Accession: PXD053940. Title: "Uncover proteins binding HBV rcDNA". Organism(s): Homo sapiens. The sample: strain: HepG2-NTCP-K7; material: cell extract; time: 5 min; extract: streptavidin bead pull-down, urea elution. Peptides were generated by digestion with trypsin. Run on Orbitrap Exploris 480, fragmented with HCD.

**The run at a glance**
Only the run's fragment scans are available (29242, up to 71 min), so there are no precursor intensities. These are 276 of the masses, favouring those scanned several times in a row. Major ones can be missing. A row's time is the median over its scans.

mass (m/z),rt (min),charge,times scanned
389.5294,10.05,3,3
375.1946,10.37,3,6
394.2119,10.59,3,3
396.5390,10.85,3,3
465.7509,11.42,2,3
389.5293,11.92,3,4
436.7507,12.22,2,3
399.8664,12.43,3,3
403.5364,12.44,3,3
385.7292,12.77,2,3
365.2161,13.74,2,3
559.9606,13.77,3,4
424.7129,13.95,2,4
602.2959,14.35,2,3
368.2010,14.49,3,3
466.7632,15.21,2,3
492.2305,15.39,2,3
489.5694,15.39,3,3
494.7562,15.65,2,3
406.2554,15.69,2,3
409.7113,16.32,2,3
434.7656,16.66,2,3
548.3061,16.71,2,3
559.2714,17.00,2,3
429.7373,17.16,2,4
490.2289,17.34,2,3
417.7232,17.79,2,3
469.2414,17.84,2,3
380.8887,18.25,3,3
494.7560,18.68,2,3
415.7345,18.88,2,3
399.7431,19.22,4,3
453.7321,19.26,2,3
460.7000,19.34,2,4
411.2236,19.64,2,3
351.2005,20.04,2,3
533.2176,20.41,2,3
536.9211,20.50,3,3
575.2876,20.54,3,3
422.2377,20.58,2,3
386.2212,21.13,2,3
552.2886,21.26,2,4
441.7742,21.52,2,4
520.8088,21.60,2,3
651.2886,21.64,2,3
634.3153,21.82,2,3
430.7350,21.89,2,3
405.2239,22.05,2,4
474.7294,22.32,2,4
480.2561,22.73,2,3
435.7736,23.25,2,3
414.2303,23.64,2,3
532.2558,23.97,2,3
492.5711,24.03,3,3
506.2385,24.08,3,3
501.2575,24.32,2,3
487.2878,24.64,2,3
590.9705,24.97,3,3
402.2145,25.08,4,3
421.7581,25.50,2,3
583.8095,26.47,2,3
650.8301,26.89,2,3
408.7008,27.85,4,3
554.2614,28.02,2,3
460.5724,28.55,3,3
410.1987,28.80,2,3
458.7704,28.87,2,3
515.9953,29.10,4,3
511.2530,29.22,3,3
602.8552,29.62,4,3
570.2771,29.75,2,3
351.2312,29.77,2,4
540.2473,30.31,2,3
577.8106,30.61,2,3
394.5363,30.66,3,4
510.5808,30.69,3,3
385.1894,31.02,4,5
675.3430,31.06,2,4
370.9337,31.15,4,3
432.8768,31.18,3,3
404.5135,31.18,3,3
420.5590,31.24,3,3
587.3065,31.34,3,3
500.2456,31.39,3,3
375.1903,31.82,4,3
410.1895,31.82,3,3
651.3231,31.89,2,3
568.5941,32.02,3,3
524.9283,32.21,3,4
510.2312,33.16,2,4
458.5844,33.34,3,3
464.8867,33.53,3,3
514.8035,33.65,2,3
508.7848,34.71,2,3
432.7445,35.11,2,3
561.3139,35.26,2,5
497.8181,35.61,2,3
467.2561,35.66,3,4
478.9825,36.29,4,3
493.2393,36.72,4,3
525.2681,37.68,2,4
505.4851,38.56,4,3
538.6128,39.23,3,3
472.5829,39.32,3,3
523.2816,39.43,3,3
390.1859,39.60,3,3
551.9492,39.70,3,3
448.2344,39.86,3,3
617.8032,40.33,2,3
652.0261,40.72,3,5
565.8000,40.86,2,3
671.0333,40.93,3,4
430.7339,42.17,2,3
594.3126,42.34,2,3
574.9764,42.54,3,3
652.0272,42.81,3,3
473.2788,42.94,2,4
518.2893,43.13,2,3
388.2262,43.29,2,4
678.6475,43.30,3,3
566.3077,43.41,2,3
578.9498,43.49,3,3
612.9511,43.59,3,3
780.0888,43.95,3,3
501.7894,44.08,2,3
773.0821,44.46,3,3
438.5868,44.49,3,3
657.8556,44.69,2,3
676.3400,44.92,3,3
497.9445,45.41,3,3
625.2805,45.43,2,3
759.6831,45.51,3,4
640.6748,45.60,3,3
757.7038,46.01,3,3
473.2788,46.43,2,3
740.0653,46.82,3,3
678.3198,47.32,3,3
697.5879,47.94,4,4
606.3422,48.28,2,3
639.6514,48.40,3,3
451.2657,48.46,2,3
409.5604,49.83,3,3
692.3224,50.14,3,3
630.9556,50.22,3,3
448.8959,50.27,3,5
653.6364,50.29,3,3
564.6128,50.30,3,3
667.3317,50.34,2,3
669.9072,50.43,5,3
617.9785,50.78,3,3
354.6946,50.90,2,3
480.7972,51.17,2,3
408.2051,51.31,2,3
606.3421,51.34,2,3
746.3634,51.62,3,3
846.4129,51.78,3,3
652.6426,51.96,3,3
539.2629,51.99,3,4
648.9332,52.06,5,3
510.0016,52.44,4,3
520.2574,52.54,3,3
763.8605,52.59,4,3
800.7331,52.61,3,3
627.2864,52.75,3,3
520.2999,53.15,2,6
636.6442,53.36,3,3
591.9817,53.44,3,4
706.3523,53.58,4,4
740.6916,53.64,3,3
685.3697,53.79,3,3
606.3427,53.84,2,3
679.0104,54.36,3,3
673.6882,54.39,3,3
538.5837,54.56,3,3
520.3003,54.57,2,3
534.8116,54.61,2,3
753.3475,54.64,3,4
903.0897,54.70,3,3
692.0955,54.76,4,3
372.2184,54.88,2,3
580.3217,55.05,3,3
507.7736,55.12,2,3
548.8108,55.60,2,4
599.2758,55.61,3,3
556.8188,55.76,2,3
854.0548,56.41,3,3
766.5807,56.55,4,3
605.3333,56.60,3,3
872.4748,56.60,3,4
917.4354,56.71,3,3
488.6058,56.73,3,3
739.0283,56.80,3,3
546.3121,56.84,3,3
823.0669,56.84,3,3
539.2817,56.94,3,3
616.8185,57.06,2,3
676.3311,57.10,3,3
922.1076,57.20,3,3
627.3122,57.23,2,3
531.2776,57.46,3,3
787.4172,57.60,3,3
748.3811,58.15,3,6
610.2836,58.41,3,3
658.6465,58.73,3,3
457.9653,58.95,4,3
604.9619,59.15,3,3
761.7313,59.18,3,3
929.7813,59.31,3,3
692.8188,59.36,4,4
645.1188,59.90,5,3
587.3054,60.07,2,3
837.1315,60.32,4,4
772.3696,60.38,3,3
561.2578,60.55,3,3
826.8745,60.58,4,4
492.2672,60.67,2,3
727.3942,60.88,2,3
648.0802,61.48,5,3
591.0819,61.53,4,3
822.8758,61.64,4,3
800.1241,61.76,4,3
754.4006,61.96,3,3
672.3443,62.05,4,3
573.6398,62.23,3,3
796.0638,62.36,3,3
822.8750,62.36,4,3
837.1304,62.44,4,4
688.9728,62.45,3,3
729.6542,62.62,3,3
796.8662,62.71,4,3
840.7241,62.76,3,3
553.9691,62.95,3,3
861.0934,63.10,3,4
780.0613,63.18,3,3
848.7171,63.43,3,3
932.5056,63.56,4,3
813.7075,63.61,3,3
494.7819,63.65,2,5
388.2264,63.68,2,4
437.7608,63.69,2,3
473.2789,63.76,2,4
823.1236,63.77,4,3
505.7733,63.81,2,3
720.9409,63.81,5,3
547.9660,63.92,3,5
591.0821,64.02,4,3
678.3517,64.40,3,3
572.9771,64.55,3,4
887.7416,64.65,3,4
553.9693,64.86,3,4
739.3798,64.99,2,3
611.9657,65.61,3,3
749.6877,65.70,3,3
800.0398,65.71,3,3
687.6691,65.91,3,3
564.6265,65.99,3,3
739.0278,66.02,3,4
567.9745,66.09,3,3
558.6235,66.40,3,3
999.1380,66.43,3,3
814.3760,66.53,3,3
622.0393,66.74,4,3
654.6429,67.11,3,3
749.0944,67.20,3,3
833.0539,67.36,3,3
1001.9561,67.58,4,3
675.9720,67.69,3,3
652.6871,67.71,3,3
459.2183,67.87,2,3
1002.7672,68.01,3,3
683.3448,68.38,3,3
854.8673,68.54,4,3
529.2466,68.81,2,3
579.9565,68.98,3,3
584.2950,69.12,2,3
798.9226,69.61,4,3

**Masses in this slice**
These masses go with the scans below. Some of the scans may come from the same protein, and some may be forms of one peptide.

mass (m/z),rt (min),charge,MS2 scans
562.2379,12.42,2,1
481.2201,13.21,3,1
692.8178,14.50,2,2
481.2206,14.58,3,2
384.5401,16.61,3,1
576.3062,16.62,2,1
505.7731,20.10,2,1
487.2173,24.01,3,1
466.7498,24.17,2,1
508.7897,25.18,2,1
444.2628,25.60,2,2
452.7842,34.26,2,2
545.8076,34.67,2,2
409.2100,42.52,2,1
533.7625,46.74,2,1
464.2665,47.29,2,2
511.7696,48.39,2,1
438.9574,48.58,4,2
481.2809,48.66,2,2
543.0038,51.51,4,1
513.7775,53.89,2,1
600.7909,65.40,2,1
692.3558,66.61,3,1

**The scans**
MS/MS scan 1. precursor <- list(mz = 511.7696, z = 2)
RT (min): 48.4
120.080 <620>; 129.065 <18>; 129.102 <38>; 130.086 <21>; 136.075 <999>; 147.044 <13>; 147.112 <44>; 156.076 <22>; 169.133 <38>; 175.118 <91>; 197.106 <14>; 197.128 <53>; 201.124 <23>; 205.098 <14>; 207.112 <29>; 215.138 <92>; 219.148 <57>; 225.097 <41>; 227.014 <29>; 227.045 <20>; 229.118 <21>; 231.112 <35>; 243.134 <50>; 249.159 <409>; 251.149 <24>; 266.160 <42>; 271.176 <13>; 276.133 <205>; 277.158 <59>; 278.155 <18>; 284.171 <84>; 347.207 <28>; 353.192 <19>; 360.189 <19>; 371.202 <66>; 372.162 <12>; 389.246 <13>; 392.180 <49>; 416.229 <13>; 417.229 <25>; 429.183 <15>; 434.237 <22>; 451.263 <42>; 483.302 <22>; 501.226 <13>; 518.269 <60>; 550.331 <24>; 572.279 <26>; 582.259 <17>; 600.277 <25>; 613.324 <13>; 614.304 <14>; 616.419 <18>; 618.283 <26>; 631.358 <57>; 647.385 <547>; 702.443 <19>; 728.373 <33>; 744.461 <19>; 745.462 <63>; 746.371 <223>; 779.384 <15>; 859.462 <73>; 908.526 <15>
Assignment: YLDLFSHK (prob. 99%)
Protein: KH domain-containing, RNA-binding, signal transduction-associated protein 1 (KHDRBS1, Q07666)
Peak annotations: 147.112 (y1+) | 284.171 (y2+) | 371.202 (y3+) | 518.269 (y4+) | 631.358 (y5+) | 746.371 (y6+) | 859.462 (y7+) | 277.158 (b2+) | 392.180 (b3+) | 129.102 (y1-H2O+) | 130.086 (y1-NH3+) | 266.160 (y2-H2O+) | 353.192 (y3-H2O+) | 728.373 (y6-H2O+) | 249.159 (a2+) | 201.124 (LD-CO internal) | 225.097 (SH internal) | 229.118 (LD internal) | 372.162 (FSH internal) | 120.080 (Imm-F) | 136.075 (Imm-Y)

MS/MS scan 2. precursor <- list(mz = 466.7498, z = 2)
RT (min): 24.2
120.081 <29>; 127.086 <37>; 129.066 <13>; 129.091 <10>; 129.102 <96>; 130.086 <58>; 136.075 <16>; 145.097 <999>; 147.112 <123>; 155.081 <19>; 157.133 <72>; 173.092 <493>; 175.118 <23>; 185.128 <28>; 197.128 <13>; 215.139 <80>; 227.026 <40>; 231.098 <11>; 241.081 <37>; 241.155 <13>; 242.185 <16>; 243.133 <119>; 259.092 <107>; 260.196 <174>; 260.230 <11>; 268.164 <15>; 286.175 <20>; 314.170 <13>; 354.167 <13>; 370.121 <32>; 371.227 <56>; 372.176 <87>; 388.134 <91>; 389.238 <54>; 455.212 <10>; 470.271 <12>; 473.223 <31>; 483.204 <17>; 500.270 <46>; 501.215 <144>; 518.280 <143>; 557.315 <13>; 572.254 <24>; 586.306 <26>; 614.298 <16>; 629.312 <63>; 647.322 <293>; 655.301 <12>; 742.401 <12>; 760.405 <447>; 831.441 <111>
Assignment: TALEEEIK (prob. 99%)
Protein: Ras GTPase-activating-like protein IQGAP2 (IQGAP2, Q13576)
Peak annotations: 147.112 (y1+) | 260.196 (y2+) | 389.238 (y3+) | 518.280 (y4+) | 647.322 (y5+) | 760.405 (y6+) | 831.441 (y7+) | 173.092 (b2+) | 286.175 (b3+) | 129.102 (y1-H2O+) | 130.086 (y1-NH3+) | 242.185 (y2-H2O+) | 371.227 (y3-H2O+) | 500.270 (y4-H2O+) | 629.312 (y5-H2O+) | 742.401 (y6-H2O+) | 155.081 (b2-H2O+) | 268.164 (b3-H2O+) | 145.097 (a2+) | 157.133 (AL-CO internal) | 185.128 (AL internal) | 215.139 (LE-CO internal) | 231.098 (EE-CO internal) | 241.081 (EE-H2O internal) | 243.133 (LE internal) | 259.092 (EE internal) | 314.170 (ALE internal) | 354.167 (LEE-H2O internal) | 370.121 (EEE-H2O internal) | 372.176 (LEE internal) | 388.134 (EEE internal) | 501.215 (LEEE internal)

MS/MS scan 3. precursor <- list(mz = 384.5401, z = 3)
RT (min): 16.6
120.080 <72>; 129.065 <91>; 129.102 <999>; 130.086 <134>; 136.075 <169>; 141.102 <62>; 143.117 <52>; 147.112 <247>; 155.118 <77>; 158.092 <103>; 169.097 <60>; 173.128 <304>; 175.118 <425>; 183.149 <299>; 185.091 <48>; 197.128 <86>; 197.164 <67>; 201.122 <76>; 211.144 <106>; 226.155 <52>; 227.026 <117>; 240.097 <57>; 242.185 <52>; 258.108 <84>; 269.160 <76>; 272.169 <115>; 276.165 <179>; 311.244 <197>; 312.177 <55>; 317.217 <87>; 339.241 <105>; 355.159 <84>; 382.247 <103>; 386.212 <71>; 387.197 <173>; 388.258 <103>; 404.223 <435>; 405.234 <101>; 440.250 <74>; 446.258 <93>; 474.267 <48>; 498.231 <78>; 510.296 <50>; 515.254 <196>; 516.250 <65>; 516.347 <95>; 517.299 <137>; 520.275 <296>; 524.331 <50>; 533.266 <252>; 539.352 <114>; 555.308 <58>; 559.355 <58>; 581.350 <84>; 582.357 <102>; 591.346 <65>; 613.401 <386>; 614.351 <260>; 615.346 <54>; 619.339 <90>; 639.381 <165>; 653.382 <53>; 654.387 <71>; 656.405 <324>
Assignment: KIYDVEQTR (prob. 99%)
Protein: Ras GTPase-activating-like protein IQGAP2 (IQGAP2, Q13576)
Peak annotations: 175.118 (y1+) | 276.165 (y2+) | 404.223 (y3+) | 533.266 (y4+) | 242.185 (b2+) | 520.275 (b4+) | 619.339 (b5+) | 158.092 (y1-NH3+) | 386.212 (y3-H2O+) | 387.197 (y3-NH3+) | 515.254 (y4-H2O+) | 591.346 (a5+) | 136.075 (Imm-Y)
Likely co-fragmented peptide: TVKPIPAEGIK (3+), giving 147.112 (y1+) | 201.122 (b2+) | 317.217 (y3+) | 446.258 (y4+) | 517.299 (y5+) | 539.352 (b5+) | 614.351 (y6+)

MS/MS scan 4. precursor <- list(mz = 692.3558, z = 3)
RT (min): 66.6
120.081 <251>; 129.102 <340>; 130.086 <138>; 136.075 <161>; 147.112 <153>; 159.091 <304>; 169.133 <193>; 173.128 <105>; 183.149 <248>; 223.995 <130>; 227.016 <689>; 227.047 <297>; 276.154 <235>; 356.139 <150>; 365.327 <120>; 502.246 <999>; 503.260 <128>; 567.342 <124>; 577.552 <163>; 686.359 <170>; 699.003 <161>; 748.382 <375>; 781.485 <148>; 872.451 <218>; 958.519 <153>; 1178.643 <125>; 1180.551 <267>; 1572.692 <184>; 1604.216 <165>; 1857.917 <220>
Assignment: KLSEIDWMNPIFVPEEK (prob. 90%)
Protein: Diacylglycerol kinase kappa (DGKK, Q5KSL6)
Peak annotations: 147.112 (y1+) | 276.154 (y2+) | 502.246 (y4+) | 748.382 (y6+) | 958.519 (y8+) | 872.451 (b7+) | 129.102 (y1-H2O+) | 130.086 (y1-NH3+) | 120.081 (Imm-F) | 159.091 (Imm-W)

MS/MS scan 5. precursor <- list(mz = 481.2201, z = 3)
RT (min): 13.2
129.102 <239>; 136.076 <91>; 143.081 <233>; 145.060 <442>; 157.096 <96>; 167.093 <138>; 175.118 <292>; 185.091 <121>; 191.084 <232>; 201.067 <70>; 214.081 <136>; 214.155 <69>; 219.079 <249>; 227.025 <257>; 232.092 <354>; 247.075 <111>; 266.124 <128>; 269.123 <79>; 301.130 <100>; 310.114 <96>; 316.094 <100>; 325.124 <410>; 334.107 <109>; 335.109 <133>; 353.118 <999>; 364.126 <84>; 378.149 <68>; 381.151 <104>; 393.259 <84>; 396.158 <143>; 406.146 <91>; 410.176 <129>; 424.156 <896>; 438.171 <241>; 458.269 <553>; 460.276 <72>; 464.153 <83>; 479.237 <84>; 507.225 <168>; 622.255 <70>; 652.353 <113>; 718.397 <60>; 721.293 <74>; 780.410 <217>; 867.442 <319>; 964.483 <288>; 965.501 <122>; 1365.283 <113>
Assignment: SGSMDPSGAH[Carbamidomethyl]PSVR (prob. 90%)
Protein: KH domain-containing, RNA-binding, signal transduction-associated protein 1 (KHDRBS1, Q07666)
Peak annotations: 175.118 (y1+) | 458.269 (y4+) | 652.353 (y5+) | 780.410 (y7+) | 867.442 (y8+) | 964.483 (y9+) | 145.060 (b2+) | 232.092 (b3+) | 214.081 (b3-H2O+) | 316.094 (SMD-H2O internal) | 334.107 (SMD internal) | 410.176 (SGAH[Carbamidomethyl] internal)

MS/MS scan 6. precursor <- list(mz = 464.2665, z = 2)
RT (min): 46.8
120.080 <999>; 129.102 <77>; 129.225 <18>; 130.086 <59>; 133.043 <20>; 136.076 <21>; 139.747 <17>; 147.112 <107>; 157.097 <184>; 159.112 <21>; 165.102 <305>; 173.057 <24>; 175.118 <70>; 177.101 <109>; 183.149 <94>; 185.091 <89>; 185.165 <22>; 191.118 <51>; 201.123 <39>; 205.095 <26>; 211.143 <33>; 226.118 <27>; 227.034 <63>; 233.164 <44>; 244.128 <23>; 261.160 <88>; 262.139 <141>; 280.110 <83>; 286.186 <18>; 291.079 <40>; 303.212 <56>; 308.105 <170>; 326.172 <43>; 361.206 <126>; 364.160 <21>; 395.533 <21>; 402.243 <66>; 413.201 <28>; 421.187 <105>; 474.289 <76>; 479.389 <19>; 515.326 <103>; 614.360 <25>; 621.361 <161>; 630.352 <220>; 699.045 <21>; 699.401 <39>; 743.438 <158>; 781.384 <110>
Assignment: SPLDILNR (prob. 98%)
Protein: Diacylglycerol kinase kappa (DGKK, Q5KSL6)
Peak annotations: 175.118 (y1+) | 402.243 (y3+) | 515.326 (y4+) | 630.352 (y5+) | 743.438 (y6+) | 185.091 (b2+) | 413.201 (b4+) | 621.361 (b6-H2O+) | 157.097 (a2+) | 326.172 (PLD internal)

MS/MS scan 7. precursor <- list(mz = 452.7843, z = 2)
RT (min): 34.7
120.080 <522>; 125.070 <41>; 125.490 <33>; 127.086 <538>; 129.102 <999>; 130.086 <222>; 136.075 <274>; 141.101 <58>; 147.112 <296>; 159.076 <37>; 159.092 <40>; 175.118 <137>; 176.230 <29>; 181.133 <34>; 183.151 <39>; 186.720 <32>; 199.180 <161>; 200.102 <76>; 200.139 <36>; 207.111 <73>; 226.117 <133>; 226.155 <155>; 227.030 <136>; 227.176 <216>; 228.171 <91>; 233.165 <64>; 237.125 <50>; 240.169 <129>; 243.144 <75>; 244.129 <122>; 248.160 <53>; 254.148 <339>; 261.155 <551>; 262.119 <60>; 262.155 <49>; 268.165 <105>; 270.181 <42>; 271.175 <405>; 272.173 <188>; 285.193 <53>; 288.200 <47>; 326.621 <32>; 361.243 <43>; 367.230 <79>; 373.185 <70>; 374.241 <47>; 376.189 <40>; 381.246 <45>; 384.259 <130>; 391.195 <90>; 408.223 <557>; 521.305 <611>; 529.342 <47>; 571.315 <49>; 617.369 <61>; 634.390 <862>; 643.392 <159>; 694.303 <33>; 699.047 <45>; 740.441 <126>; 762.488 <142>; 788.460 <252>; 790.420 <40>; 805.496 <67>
Assignment: KAAIVFQK (prob. 75%) / something unlisted (prob. 25%)
Protein: Unconventional myosin-X (MYO10, Q9HD67), if the peptide is right
Peak annotations: 147.112 (y1+) | 521.305 (y4+) | 261.155 (y4++) | 634.390 (y5+) | 200.139 (b2+) | 271.175 (b3+) | 384.259 (b4+) | 129.102 (y1-H2O+) | 130.086 (y1-NH3+) | 617.369 (y5-NH3+) | 254.148 (b3-NH3+) | 367.230 (b4-NH3+) | 233.165 (b5-H2O++) | 740.441 (b7-H2O+) | 120.080 (Imm-F)

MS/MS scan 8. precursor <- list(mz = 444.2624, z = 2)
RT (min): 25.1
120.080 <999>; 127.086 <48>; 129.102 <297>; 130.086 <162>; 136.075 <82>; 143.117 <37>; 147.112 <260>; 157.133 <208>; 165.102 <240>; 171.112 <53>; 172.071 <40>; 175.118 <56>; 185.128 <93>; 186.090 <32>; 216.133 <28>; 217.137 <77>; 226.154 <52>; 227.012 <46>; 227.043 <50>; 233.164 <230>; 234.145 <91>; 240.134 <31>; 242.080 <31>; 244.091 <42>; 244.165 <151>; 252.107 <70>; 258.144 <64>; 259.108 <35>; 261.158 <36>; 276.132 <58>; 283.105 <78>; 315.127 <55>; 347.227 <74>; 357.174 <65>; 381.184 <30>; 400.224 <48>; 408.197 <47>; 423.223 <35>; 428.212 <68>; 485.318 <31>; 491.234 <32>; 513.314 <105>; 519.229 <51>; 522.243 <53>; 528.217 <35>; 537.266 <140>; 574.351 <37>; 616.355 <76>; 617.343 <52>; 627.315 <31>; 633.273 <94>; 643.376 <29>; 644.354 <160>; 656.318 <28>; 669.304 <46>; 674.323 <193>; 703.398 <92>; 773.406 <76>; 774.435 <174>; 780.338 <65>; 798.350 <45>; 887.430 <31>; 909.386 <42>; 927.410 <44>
Assignment: LAENLISK (prob. 99%)
Protein: Diacylglycerol kinase kappa (DGKK, Q5KSL6)
Peak annotations: 147.112 (y1+) | 234.145 (y2+) | 347.227 (y3+) | 574.351 (y5+) | 703.398 (y6+) | 774.435 (y7+) | 185.128 (b2+) | 428.212 (b4+) | 129.102 (y1-H2O+) | 130.086 (y1-NH3+) | 216.133 (y2-H2O+) | 157.133 (a2+) | 315.127 (AEN internal) | 357.174 (ENL internal)
Likely co-fragmented peptide: IFQGNVHNFEK (3+), giving 261.158 (b2+) | 423.223 (y3+) | 537.266 (y4+) | 674.323 (y5+) | 887.430 (y7+)

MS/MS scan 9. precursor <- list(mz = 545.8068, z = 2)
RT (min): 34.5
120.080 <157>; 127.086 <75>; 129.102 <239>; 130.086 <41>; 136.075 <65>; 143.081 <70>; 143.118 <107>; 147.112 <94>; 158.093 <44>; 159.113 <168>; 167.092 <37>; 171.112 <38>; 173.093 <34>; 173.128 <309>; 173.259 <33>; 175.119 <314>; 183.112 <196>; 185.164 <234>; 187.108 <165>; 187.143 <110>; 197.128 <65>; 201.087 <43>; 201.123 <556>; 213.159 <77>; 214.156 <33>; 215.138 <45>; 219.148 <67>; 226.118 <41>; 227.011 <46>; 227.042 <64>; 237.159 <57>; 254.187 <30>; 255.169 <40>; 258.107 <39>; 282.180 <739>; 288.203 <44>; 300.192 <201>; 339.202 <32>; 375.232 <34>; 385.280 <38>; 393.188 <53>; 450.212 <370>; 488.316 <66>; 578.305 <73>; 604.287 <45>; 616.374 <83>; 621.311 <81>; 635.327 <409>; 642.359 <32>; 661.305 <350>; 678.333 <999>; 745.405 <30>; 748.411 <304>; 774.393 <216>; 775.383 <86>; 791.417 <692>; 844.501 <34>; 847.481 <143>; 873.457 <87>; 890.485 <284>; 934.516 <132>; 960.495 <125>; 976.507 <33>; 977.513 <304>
Assignment: ISVLGK[Carbamyl]GSMR (prob. 90%)
Protein: KH domain-containing, RNA-binding, signal transduction-associated protein 1 (KHDRBS1, Q07666)
Peak annotations: 175.119 (y1+) | 393.188 (y3+) | 450.212 (y4+) | 621.311 (y5+) | 678.333 (y6+) | 791.417 (y7+) | 890.485 (y8+) | 977.513 (y9+) | 201.123 (b2+) | 300.192 (b3+) | 158.093 (y1-NH3+) | 604.287 (y5-NH3+) | 661.305 (y6-NH3+) | 774.393 (y7-NH3+) | 873.457 (y8-NH3+) | 960.495 (y9-NH3+) | 183.112 (b2-H2O+) | 282.180 (b3-H2O+) | 173.128 (a2+) | 143.118 (LG-CO internal) | 159.113 (SV-CO internal) | 171.112 (LG internal) | 185.164 (VL-CO internal) | 187.108 (SV internal) | 213.159 (VL internal)

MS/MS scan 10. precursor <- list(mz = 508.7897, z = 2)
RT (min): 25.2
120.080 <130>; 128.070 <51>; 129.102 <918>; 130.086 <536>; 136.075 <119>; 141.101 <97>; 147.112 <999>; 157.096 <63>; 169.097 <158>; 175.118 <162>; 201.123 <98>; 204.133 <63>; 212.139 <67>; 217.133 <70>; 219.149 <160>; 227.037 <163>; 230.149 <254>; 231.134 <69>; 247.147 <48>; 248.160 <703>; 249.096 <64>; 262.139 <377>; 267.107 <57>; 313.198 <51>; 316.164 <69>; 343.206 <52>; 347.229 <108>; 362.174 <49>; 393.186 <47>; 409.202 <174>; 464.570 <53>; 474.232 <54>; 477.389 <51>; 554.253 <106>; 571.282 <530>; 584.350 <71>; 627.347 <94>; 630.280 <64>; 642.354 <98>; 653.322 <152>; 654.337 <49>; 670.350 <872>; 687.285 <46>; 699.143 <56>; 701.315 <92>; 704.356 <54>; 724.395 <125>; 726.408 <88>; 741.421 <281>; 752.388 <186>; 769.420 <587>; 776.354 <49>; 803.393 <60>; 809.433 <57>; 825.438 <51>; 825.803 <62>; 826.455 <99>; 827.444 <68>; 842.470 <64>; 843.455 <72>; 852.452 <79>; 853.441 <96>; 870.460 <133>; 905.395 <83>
Assignment: [Carbamyl]-LREEVVTK (prob. 90%)
Protein: Ras GTPase-activating-like protein IQGAP2 (IQGAP2, Q13576)
Peak annotations: 147.112 (y1+) | 248.160 (y2+) | 347.229 (y3+) | 157.096 (b1+) | 313.198 (b2+) | 571.282 (b4+) | 670.350 (b5+) | 769.420 (b6+) | 870.460 (b7+) | 130.086 (y1-NH3+) | 230.149 (y2-H2O+) | 231.134 (y2-NH3+) | 842.470 (y7-H2O+) | 843.455 (y7-NH3+) | 554.253 (b4-NH3+) | 653.322 (b5-NH3+) | 752.388 (b6-NH3+) | 852.452 (b7-H2O+) | 853.441 (b7-NH3+) | 129.102 (a1+) | 642.354 (a5+) | 741.421 (a6+) | 201.123 (VT internal)

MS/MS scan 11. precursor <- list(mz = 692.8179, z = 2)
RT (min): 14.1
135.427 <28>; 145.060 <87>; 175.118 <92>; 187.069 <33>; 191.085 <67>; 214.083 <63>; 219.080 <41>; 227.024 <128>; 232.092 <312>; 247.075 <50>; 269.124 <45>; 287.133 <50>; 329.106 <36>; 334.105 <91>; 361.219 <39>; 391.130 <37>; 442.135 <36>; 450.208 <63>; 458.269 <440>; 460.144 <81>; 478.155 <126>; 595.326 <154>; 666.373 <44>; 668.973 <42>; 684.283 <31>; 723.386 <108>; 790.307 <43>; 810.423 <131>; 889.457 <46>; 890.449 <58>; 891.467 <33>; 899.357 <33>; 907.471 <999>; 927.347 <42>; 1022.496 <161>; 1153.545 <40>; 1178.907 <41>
Compared with scan 5, this peptide measures about 57.02 Da lighter. Recurring here: that scan's b2+, b3+, y1+ and y4+. Moved by the same mass: scan 5's y5+ to 595.326, y7+ to 723.386, y8+ to 810.423, y9+ to 907.471.
Assignment: SGSMDPSGAHPSVR (prob. 99%)
Protein: KH domain-containing, RNA-binding, signal transduction-associated protein 1 (KHDRBS1, Q07666)
Peak annotations: 175.118 (y1+) | 361.219 (y3+) | 458.269 (y4+) | 595.326 (y5+) | 666.373 (y6+) | 723.386 (y7+) | 810.423 (y8+) | 907.471 (y9+) | 1022.496 (y10+) | 1153.545 (y11+) | 145.060 (b2+) | 232.092 (b3+) | 478.155 (b5+) | 790.307 (b9+) | 927.347 (b10+) | 889.457 (y9-H2O+) | 890.449 (y9-NH3+) | 214.083 (b3-H2O+) | 460.144 (b5-H2O+) | 191.085 (SM-CO internal) | 219.080 (SM internal) | 247.075 (MD internal) | 334.105 (SMD internal) | 391.130 (GSMD internal) | 450.208 (PSGAH internal)

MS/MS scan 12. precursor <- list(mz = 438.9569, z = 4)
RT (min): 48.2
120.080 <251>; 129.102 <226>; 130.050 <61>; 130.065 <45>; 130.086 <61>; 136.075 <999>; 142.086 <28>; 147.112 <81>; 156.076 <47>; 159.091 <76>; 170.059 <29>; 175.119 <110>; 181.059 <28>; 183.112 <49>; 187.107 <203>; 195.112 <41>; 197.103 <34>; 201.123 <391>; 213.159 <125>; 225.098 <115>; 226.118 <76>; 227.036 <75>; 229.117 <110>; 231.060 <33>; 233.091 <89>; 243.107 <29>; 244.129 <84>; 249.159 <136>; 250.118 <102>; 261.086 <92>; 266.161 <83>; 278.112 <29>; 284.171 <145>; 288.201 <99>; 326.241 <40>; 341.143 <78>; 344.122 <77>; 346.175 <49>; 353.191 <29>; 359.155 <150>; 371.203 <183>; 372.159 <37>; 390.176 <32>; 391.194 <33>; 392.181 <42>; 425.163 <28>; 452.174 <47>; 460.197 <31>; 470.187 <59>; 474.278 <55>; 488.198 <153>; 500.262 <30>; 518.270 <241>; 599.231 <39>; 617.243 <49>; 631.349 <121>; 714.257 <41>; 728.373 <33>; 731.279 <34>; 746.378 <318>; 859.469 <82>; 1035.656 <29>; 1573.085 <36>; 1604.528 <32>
Relative to scan 1, this peptide measures about 730.27 Da heavier. Recurring here: that scan's y1+, y2+, y3+, y4+, y5+, y6+ and y7+.
Assignment: KDDEENYLDLFSHK (prob. 99%)
Protein: KH domain-containing, RNA-binding, signal transduction-associated protein 1 (KHDRBS1, Q07666)
Peak annotations: 147.112 (y1+) | 284.171 (y2+) | 371.203 (y3+) | 518.270 (y4+) | 631.349 (y5+) | 746.378 (y6+) | 859.469 (y7+) | 244.129 (b2+) | 359.155 (b3+) | 488.198 (b4+) | 617.243 (b5+) | 731.279 (b6+) | 129.102 (y1-H2O+) | 130.086 (y1-NH3+) | 266.161 (y2-H2O+) | 353.191 (y3-H2O+) | 500.262 (y4-H2O+) | 728.373 (y6-H2O+) | 226.118 (b2-H2O+) | 341.143 (b3-H2O+) | 470.187 (b4-H2O+) | 599.231 (b5-H2O+) | 714.257 (b6-NH3+) | 197.103 (SH-CO internal) | 201.123 (LD-CO internal) | 225.098 (SH internal) | 229.117 (LD internal) | 231.060 (DD internal) | 250.118 (NY-CO internal) | 278.112 (NY internal) | 391.194 (NYL internal) | 392.181 (YLD internal) | 120.080 (Imm-F) | 136.075 (Imm-Y)

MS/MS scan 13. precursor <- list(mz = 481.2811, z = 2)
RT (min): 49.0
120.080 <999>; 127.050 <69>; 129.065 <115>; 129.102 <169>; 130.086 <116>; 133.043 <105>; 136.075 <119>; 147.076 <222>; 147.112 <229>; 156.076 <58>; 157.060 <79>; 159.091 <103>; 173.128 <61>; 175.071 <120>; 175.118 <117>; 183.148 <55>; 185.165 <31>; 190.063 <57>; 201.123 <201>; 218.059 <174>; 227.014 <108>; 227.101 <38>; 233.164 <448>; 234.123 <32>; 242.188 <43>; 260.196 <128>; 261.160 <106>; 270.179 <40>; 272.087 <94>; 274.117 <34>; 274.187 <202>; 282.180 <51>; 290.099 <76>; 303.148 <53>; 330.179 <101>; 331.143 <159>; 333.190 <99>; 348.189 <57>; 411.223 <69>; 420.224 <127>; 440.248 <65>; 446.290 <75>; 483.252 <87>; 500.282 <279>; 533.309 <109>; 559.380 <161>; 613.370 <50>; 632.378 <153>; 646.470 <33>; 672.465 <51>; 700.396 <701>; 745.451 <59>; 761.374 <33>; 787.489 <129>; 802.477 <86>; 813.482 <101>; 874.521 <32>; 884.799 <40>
Assignment: SSDILSVLK (prob. 99%)
Protein: Ras GTPase-activating-like protein IQGAP2 (IQGAP2, Q13576)
Peak annotations: 147.112 (y1+) | 260.196 (y2+) | 559.380 (y5+) | 672.465 (y6+) | 787.489 (y7+) | 874.521 (y8+) | 175.071 (b2+) | 290.099 (b3+) | 129.102 (y1-H2O+) | 130.086 (y1-NH3+) | 242.188 (y2-H2O+) | 157.060 (b2-H2O+) | 272.087 (b3-H2O+) | 147.076 (a2+)
Likely co-fragmented peptide: C[Carbamidomethyl]GLVLSWK (2+), giving 218.059 (b2+) | 331.143 (b3+) | 333.190 (y2+) | 420.224 (y3+) | 533.309 (y4+) | 632.378 (y5+) | 802.477 (y7+)

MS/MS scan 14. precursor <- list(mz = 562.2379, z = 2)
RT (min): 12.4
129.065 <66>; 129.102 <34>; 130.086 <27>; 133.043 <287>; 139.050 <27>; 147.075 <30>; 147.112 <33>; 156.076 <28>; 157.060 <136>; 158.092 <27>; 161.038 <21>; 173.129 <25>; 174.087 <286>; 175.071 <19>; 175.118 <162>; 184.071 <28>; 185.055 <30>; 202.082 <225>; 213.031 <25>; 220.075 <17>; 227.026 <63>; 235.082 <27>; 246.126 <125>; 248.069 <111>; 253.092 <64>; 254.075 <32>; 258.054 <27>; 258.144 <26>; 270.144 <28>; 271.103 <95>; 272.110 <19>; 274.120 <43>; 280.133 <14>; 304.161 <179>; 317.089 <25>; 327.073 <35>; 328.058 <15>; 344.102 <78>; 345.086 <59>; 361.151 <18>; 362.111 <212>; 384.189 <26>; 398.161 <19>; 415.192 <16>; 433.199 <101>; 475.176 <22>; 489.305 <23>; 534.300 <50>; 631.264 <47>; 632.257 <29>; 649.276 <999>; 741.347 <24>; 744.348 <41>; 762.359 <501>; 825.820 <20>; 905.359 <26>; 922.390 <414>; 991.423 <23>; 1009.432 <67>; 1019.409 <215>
Assignment: NSC[Carbamidomethyl]ISEEER (prob. 99%)
Protein: Ras GTPase-activating-like protein IQGAP2 (IQGAP2, Q13576)
Peak annotations: 175.118 (y1+) | 304.161 (y2+) | 433.199 (y3+) | 649.276 (y5+) | 762.359 (y6+) | 922.390 (y7+) | 1009.432 (y8+) | 202.082 (b2+) | 362.111 (b3+) | 158.092 (y1-NH3+) | 415.192 (y3-H2O+) | 631.264 (y5-H2O+) | 744.348 (y6-H2O+) | 905.359 (y7-NH3+) | 184.071 (b2-H2O+) | 185.055 (b2-NH3+) | 344.102 (b3-H2O+) | 345.086 (b3-NH3+) | 174.087 (a2+) | 220.075 (SC[Carbamidomethyl]-CO internal) | 246.126 (C[Carbamidomethyl]I-CO internal) | 248.069 (SC[Carbamidomethyl] internal) | 274.120 (C[Carbamidomethyl]I internal) | 361.151 (SC[Carbamidomethyl]I internal) | 133.043 (Imm-C(cam))

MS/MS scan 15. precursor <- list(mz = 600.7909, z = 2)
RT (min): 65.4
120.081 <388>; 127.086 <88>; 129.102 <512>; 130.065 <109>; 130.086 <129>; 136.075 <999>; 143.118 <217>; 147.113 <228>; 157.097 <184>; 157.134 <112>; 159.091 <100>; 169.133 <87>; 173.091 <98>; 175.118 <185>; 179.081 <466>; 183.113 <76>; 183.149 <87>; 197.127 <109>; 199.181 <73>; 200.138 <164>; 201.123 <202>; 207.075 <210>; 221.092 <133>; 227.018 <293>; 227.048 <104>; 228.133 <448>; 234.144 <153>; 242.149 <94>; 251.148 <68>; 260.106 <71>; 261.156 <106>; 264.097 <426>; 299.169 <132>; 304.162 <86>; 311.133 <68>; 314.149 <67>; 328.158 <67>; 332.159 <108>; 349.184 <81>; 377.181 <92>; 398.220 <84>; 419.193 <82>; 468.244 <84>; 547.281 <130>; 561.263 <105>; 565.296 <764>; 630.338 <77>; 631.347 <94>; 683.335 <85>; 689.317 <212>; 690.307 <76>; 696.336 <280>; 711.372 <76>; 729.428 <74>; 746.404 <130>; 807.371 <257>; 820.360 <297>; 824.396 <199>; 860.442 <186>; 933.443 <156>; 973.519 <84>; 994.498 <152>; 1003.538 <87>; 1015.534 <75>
Assignment: [Carbamyl]-YGIQMPSFSK (prob. 90%)
Protein: Ras GTPase-activating-like protein IQGAP2 (IQGAP2, Q13576)
Peak annotations: 147.113 (y1+) | 234.144 (y2+) | 468.244 (y4+) | 565.296 (y5+) | 696.336 (y6+) | 824.396 (y7+) | 994.498 (y9+) | 207.075 (b1+) | 264.097 (b2+) | 377.181 (b3+) | 820.360 (b7+) | 129.102 (y1-H2O+) | 130.086 (y1-NH3+) | 547.281 (y5-H2O+) | 807.371 (y7-NH3+) | 179.081 (a1+) | 349.184 (a3+) | 242.149 (IQ internal) | 260.106 (QM internal) | 299.169 (GIQ internal) | 314.149 (PSF-H2O internal) | 332.159 (PSF internal) | 419.193 (PSFS internal) | 120.081 (Imm-F) | 136.075 (Imm-Y)

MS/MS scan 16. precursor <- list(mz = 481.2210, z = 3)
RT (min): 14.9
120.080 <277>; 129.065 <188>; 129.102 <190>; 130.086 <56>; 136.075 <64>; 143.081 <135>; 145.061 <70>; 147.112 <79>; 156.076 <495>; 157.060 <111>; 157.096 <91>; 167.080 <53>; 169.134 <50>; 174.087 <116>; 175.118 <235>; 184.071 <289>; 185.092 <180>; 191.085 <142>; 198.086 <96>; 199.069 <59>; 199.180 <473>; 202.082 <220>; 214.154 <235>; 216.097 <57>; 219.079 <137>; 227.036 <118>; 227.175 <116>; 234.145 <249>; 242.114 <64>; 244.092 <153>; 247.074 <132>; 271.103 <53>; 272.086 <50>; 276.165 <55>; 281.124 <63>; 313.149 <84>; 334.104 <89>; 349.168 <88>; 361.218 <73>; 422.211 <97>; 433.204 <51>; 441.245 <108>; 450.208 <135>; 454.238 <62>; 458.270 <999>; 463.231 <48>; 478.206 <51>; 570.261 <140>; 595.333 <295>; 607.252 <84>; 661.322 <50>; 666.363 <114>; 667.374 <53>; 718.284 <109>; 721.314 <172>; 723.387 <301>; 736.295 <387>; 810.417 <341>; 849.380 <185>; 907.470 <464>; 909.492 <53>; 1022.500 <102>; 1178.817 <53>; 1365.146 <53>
Relative to scan 11, this peptide measures about 57.02 Da heavier. Recurring here: scan 11's y3+, y4+, y5+, y6+, y7+, y8+, y9+ and y10+. Shifted by that mass: scan 11's b2+ to 202.082.
Assignment: [Carbamidomethyl]-SGSMDPSGAHPSVR (prob. 85%) / something unlisted (prob. 15%)
Protein: KH domain-containing, RNA-binding, signal transduction-associated protein 1 (KHDRBS1, Q07666)
Peak annotations: 175.118 (y1+) | 361.218 (y3+) | 458.270 (y4+) | 595.333 (y5+) | 666.363 (y6+) | 723.387 (y7+) | 810.417 (y8+) | 907.470 (y9+) | 454.238 (y9++) | 1022.500 (y10+) | 433.204 (y13+++) | 145.061 (b1+) | 202.082 (b2+) | 441.245 (y4-NH3+) | 184.071 (b2-H2O+) | 271.103 (b3-H2O+) | 174.087 (a2+) | 198.086 (SGA-H2O internal) | 216.097 (SGA internal) | 242.114 (PSG internal) | 313.149 (PSGA internal) | 334.104 (SMD internal) | 450.208 (PSGAH internal)

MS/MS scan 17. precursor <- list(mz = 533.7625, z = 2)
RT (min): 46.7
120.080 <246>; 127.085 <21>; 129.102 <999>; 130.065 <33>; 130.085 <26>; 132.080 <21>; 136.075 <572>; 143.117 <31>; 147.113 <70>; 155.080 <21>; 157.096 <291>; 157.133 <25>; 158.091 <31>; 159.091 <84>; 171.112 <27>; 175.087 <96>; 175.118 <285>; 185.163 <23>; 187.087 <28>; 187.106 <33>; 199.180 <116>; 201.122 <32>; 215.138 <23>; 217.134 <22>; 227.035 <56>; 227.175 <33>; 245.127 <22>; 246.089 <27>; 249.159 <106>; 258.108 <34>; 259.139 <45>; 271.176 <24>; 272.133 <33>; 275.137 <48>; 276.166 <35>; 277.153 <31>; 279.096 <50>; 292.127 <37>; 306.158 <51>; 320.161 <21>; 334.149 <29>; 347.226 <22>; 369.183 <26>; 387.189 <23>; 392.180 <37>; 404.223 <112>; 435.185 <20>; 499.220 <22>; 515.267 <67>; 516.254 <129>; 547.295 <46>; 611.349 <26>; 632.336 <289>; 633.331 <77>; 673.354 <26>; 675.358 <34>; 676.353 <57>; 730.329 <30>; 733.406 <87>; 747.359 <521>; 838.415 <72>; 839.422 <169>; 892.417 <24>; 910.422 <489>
Relative to scan 3, this peptide measures about 85.09 Da lighter. Recurring here: that scan's y1+, y2+ and y3+. Shifted by that mass: scan 3's b2+ to 157.096 (b1+ here), b4+ to 435.185 (b3+ here).
Assignment: [Carbamyl]-IYDVEQTR (prob. 85%) / something unlisted (prob. 15%)
Protein: Ras GTPase-activating-like protein IQGAP2 (IQGAP2, Q13576)
Peak annotations: 175.118 (y1+) | 276.166 (y2+) | 404.223 (y3+) | 632.336 (y5+) | 747.359 (y6+) | 910.422 (y7+) | 157.096 (b1+) | 320.161 (b2+) | 435.185 (b3+) | 158.091 (y1-NH3+) | 259.139 (y2-NH3+) | 730.329 (y6-NH3+) | 129.102 (a1+) | 258.108 (EQ internal) | 279.096 (YD internal) | 136.075 (Imm-Y)

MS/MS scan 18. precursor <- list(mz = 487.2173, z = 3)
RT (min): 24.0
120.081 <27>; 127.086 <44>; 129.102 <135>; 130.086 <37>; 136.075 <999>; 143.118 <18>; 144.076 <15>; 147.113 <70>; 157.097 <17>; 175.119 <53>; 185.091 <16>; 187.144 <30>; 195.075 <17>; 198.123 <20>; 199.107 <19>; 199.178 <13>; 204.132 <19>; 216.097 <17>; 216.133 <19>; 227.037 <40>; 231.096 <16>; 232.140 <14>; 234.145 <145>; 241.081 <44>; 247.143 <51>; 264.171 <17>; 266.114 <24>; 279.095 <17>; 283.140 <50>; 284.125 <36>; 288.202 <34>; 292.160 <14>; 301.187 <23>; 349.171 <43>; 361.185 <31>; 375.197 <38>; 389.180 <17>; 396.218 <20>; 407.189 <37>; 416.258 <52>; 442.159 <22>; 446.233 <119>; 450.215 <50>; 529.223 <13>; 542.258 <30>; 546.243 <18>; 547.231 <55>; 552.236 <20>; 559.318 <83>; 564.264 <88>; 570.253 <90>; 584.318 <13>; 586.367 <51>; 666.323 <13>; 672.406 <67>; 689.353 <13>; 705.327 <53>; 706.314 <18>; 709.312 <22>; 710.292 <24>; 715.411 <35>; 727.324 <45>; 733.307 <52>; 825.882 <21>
Assignment: KYDYYYNTDSK (prob. 99%)
Protein: Ras GTPase-activating-like protein IQGAP2 (IQGAP2, Q13576)
Peak annotations: 147.113 (y1+) | 234.145 (y2+) | 349.171 (y3+) | 450.215 (y4+) | 564.264 (y5+) | 727.324 (y6+) | 292.160 (b2+) | 407.189 (b3+) | 570.253 (b4+) | 733.307 (b5+) | 129.102 (y1-H2O+) | 130.086 (y1-NH3+) | 216.133 (y2-H2O+) | 546.243 (y5-H2O+) | 547.231 (y5-NH3+) | 709.312 (y6-H2O+) | 710.292 (y6-NH3+) | 389.180 (b3-H2O+) | 552.236 (b4-H2O+) | 264.171 (a2+) | 542.258 (a4+) | 705.327 (a5+) | 216.097 (NT internal) | 279.095 (YD internal) | 442.159 (YDY internal) | 136.075 (Imm-Y)

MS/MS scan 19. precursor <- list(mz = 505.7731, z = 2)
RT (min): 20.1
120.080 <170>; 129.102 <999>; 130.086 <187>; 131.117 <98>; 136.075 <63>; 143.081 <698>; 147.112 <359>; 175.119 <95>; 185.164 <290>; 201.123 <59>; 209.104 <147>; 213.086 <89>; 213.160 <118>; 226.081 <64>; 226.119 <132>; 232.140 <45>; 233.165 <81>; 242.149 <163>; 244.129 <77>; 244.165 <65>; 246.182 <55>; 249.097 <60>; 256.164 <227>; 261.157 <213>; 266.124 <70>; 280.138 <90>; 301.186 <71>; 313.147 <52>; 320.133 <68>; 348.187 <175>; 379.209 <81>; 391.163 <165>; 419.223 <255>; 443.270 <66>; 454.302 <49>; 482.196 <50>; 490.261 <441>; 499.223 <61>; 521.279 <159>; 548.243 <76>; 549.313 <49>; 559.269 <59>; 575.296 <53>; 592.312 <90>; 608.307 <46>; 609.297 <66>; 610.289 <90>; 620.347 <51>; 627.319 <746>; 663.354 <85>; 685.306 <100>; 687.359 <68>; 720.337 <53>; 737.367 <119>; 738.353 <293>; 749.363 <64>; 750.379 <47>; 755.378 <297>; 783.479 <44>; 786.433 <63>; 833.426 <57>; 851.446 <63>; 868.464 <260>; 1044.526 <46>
Assignment: [Carbamyl]-VLQHAASNK (prob. 90%)
Protein: Ras GTPase-activating-like protein IQGAP2 (IQGAP2, Q13576)
Peak annotations: 147.112 (y1+) | 261.157 (y2+) | 348.187 (y3+) | 419.223 (y4+) | 490.261 (y5+) | 627.319 (y6+) | 755.378 (y7+) | 868.464 (y8+) | 143.081 (b1+) | 256.164 (b2+) | 521.279 (b4+) | 592.312 (b5+) | 663.354 (b6+) | 129.102 (y1-H2O+) | 130.086 (y1-NH3+) | 244.129 (y2-NH3+) | 610.289 (y6-NH3+) | 737.367 (y7-H2O+) | 738.353 (y7-NH3+) | 575.296 (b5-NH3+) | 209.104 (HA internal) | 242.149 (LQ internal) | 266.124 (QH internal) | 280.138 (HAA internal) | 379.209 (LQH internal)

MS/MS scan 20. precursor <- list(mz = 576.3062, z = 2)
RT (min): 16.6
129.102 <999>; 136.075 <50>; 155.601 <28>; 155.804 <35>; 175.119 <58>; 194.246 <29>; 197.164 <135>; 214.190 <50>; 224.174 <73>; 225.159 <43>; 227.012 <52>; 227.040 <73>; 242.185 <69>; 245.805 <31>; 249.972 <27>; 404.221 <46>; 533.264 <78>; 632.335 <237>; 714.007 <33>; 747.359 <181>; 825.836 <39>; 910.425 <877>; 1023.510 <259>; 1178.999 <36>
Same neutral mass as scan 3, in a different charge state and at about the same time. Recurring here: scan 3's b2+, y1+, y3+ and y4+.
Assignment: KIYDVEQTR (prob. 99%)
Protein: Ras GTPase-activating-like protein IQGAP2 (IQGAP2, Q13576)
Peak annotations: 175.119 (y1+) | 404.221 (y3+) | 533.264 (y4+) | 632.335 (y5+) | 747.359 (y6+) | 910.425 (y7+) | 1023.510 (y8+) | 242.185 (b2+) | 224.174 (b2-H2O+) | 225.159 (b2-NH3+) | 214.190 (a2+) | 136.075 (Imm-Y)

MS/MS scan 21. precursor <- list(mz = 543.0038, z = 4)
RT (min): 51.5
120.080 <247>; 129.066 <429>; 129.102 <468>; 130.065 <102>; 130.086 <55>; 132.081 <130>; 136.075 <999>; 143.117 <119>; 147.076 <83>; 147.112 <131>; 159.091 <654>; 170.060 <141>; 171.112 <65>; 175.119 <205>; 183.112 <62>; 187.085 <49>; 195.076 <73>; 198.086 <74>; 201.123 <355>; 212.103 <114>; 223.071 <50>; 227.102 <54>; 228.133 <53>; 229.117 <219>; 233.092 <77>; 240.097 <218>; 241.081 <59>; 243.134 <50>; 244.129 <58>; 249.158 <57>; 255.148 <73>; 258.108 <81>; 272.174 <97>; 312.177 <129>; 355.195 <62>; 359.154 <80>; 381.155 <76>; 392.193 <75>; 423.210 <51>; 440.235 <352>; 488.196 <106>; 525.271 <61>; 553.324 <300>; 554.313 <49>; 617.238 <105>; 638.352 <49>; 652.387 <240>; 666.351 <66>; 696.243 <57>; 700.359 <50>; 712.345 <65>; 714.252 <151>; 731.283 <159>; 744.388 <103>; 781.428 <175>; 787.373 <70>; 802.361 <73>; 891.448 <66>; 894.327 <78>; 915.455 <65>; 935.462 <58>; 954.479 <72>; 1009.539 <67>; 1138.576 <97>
Against scan 12, this peptide measures about 416.19 Da heavier. Shared peaks include that scan's b2+, b3+, b4+, b5+, b6+ and y1+. Moved by the same mass: that scan's y2+ to 700.359 (y5+ here), y3+ to 787.373 (y6+ here).
Assignment: KDDEENYLDLFSHK[Carbamyl]NMK (prob. 75%) / something unlisted (prob. 25%)
Protein: KH domain-containing, RNA-binding, signal transduction-associated protein 1 (KHDRBS1, Q07666), if the peptide is right
Peak annotations: 147.112 (y1+) | 392.193 (y3+) | 700.359 (y5+) | 787.373 (y6+) | 244.129 (b2+) | 359.154 (b3+) | 488.196 (b4+) | 617.238 (b5+) | 731.283 (b6+) | 894.327 (b7+) | 129.102 (y1-H2O+) | 130.086 (y1-NH3+) | 227.102 (b2-NH3+) | 714.252 (b6-NH3+) | 423.210 (HK[Carbamyl]N internal) | 120.080 (Imm-F) | 136.075 (Imm-Y)

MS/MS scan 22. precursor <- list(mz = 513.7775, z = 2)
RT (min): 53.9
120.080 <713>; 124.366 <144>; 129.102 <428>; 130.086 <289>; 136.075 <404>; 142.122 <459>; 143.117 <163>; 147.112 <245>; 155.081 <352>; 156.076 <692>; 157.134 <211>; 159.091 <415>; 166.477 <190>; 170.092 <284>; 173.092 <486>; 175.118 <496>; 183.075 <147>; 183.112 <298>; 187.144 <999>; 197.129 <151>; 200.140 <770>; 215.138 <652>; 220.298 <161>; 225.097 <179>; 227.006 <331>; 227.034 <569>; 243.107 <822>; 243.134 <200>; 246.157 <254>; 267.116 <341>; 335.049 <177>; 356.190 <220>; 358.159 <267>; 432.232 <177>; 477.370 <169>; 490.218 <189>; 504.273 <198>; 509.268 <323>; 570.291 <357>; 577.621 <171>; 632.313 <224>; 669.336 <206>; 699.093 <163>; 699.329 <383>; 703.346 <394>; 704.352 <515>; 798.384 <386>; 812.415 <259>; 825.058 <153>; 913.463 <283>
Assignment: ITLEDVISH (prob. 99%)
Protein: Ras GTPase-activating-like protein IQGAP2 (IQGAP2, Q13576)
Peak annotations: 156.076 (y1+) | 243.107 (y2+) | 356.190 (y3+) | 570.291 (y5+) | 699.329 (y6+) | 812.415 (y7+) | 913.463 (y8+) | 215.138 (b2+) | 225.097 (y2-H2O+) | 197.129 (b2-H2O+) | 187.144 (a2+) | 358.159 (LED internal)

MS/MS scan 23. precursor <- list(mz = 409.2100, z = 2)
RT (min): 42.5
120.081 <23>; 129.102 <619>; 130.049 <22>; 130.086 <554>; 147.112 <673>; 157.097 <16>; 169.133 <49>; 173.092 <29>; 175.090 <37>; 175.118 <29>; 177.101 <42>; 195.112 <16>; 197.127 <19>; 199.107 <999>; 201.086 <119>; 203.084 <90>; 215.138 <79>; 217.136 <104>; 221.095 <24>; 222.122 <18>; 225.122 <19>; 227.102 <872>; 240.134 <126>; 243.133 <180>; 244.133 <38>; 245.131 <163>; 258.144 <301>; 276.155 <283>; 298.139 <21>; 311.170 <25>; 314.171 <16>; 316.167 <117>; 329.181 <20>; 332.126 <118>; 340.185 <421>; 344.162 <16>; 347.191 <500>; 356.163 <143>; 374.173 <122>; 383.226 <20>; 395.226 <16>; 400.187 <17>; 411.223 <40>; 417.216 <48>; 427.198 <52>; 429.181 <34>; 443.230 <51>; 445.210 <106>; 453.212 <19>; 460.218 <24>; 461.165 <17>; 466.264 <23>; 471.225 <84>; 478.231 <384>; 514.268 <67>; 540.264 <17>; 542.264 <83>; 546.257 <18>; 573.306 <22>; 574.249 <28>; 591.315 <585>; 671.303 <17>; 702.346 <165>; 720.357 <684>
Assignment: PELMAEK (prob. 99%)
Protein: KH domain-containing, RNA-binding, signal transduction-associated protein 1 (KHDRBS1, Q07666) (or a close relative)
Peak annotations: 147.112 (y1+) | 276.155 (y2+) | 347.191 (y3+) | 478.231 (y4+) | 591.315 (y5+) | 720.357 (y6+) | 227.102 (b2+) | 340.185 (b3+) | 471.225 (b4+) | 542.264 (b5+) | 671.303 (b6+) | 129.102 (y1-H2O+) | 130.086 (y1-NH3+) | 258.144 (y2-H2O+) | 329.181 (y3-H2O+) | 460.218 (y4-H2O+) | 573.306 (y5-H2O+) | 702.346 (y6-H2O+) | 453.212 (b4-H2O+) | 199.107 (a2+) | 443.230 (a4+) | 514.268 (a5+) | 173.092 (AE-CO internal) | 175.090 (MA-CO internal) | 201.086 (AE internal) | 203.084 (MA internal) | 215.138 (EL-CO internal) | 217.136 (LM-CO internal) | 225.122 (EL-H2O internal) | 243.133 (EL internal) | 245.131 (LM internal) | 316.167 (LMA internal) | 332.126 (MAE internal) | 356.163 (ELM-H2O internal) | 374.173 (ELM internal) | 445.210 (ELMA internal)

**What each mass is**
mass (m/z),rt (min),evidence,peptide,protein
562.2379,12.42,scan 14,NSC[Carbamidomethyl]ISEEER,IQGAP2
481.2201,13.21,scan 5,SGSMDPSGAH[Carbamidomethyl]PSVR,KHDRBS1
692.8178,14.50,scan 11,SGSMDPSGAHPSVR,KHDRBS1
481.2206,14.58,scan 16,[Carbamidomethyl]-SGSMDPSGAHPSVR,KHDRBS1
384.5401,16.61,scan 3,KIYDVEQTR,IQGAP2
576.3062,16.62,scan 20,KIYDVEQTR,IQGAP2
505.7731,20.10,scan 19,[Carbamyl]-VLQHAASNK,IQGAP2
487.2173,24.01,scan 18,KYDYYYNTDSK,IQGAP2
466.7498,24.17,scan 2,TALEEEIK,IQGAP2
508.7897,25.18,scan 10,[Carbamyl]-LREEVVTK,IQGAP2
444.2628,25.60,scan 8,LAENLISK,DGKK
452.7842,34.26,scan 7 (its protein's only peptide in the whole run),KAAIVFQK (uncertain),"MYO10, if the peptide is right (rests on one peptide)"
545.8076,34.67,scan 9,ISVLGK[Carbamyl]GSMR,KHDRBS1
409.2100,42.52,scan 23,PELMAEK,KHDRBS1 (or a close relative)
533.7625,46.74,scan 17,[Carbamyl]-IYDVEQTR,IQGAP2
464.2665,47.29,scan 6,SPLDILNR,DGKK
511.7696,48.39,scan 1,YLDLFSHK,KHDRBS1
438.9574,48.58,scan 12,KDDEENYLDLFSHK,KHDRBS1
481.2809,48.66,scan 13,SSDILSVLK,IQGAP2
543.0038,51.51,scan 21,KDDEENYLDLFSHK[Carbamyl]NMK (uncertain),"KHDRBS1, if the peptide is right"
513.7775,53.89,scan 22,ITLEDVISH,IQGAP2
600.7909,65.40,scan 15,[Carbamyl]-YGIQMPSFSK,IQGAP2
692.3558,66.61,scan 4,KLSEIDWMNPIFVPEEK,DGKK

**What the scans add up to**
- Scans 1, 5, 9, 11, 12, 16 and 23: 5 peptides of KH domain-containing, RNA-binding, signal transduction-associated protein 1 (KHDRBS1, Q07666). These scans cover residues 18-31, 105-111, 139-152 and 195-204 of its 443 residues. 1 of the peptides could also come from a close relative. Scan 21 may belong here too.
- Scans 2, 3, 10, 13, 14, 15, 17, 18, 19, 20 and 22: 10 peptides of Ras GTPase-activating-like protein IQGAP2 (IQGAP2, Q13576). These scans cover residues 91-99, 189-198, 274-282, 554-562, 608-618, 807-814, 840-848, 941-948 and 1144-1152 of its 1575 residues.
- Scans 4, 6 and 8: 3 peptides of Diacylglycerol kinase kappa (DGKK, Q5KSL6). These scans cover residues 597-604, 1084-1091 and 1190-1206 of its 1271 residues.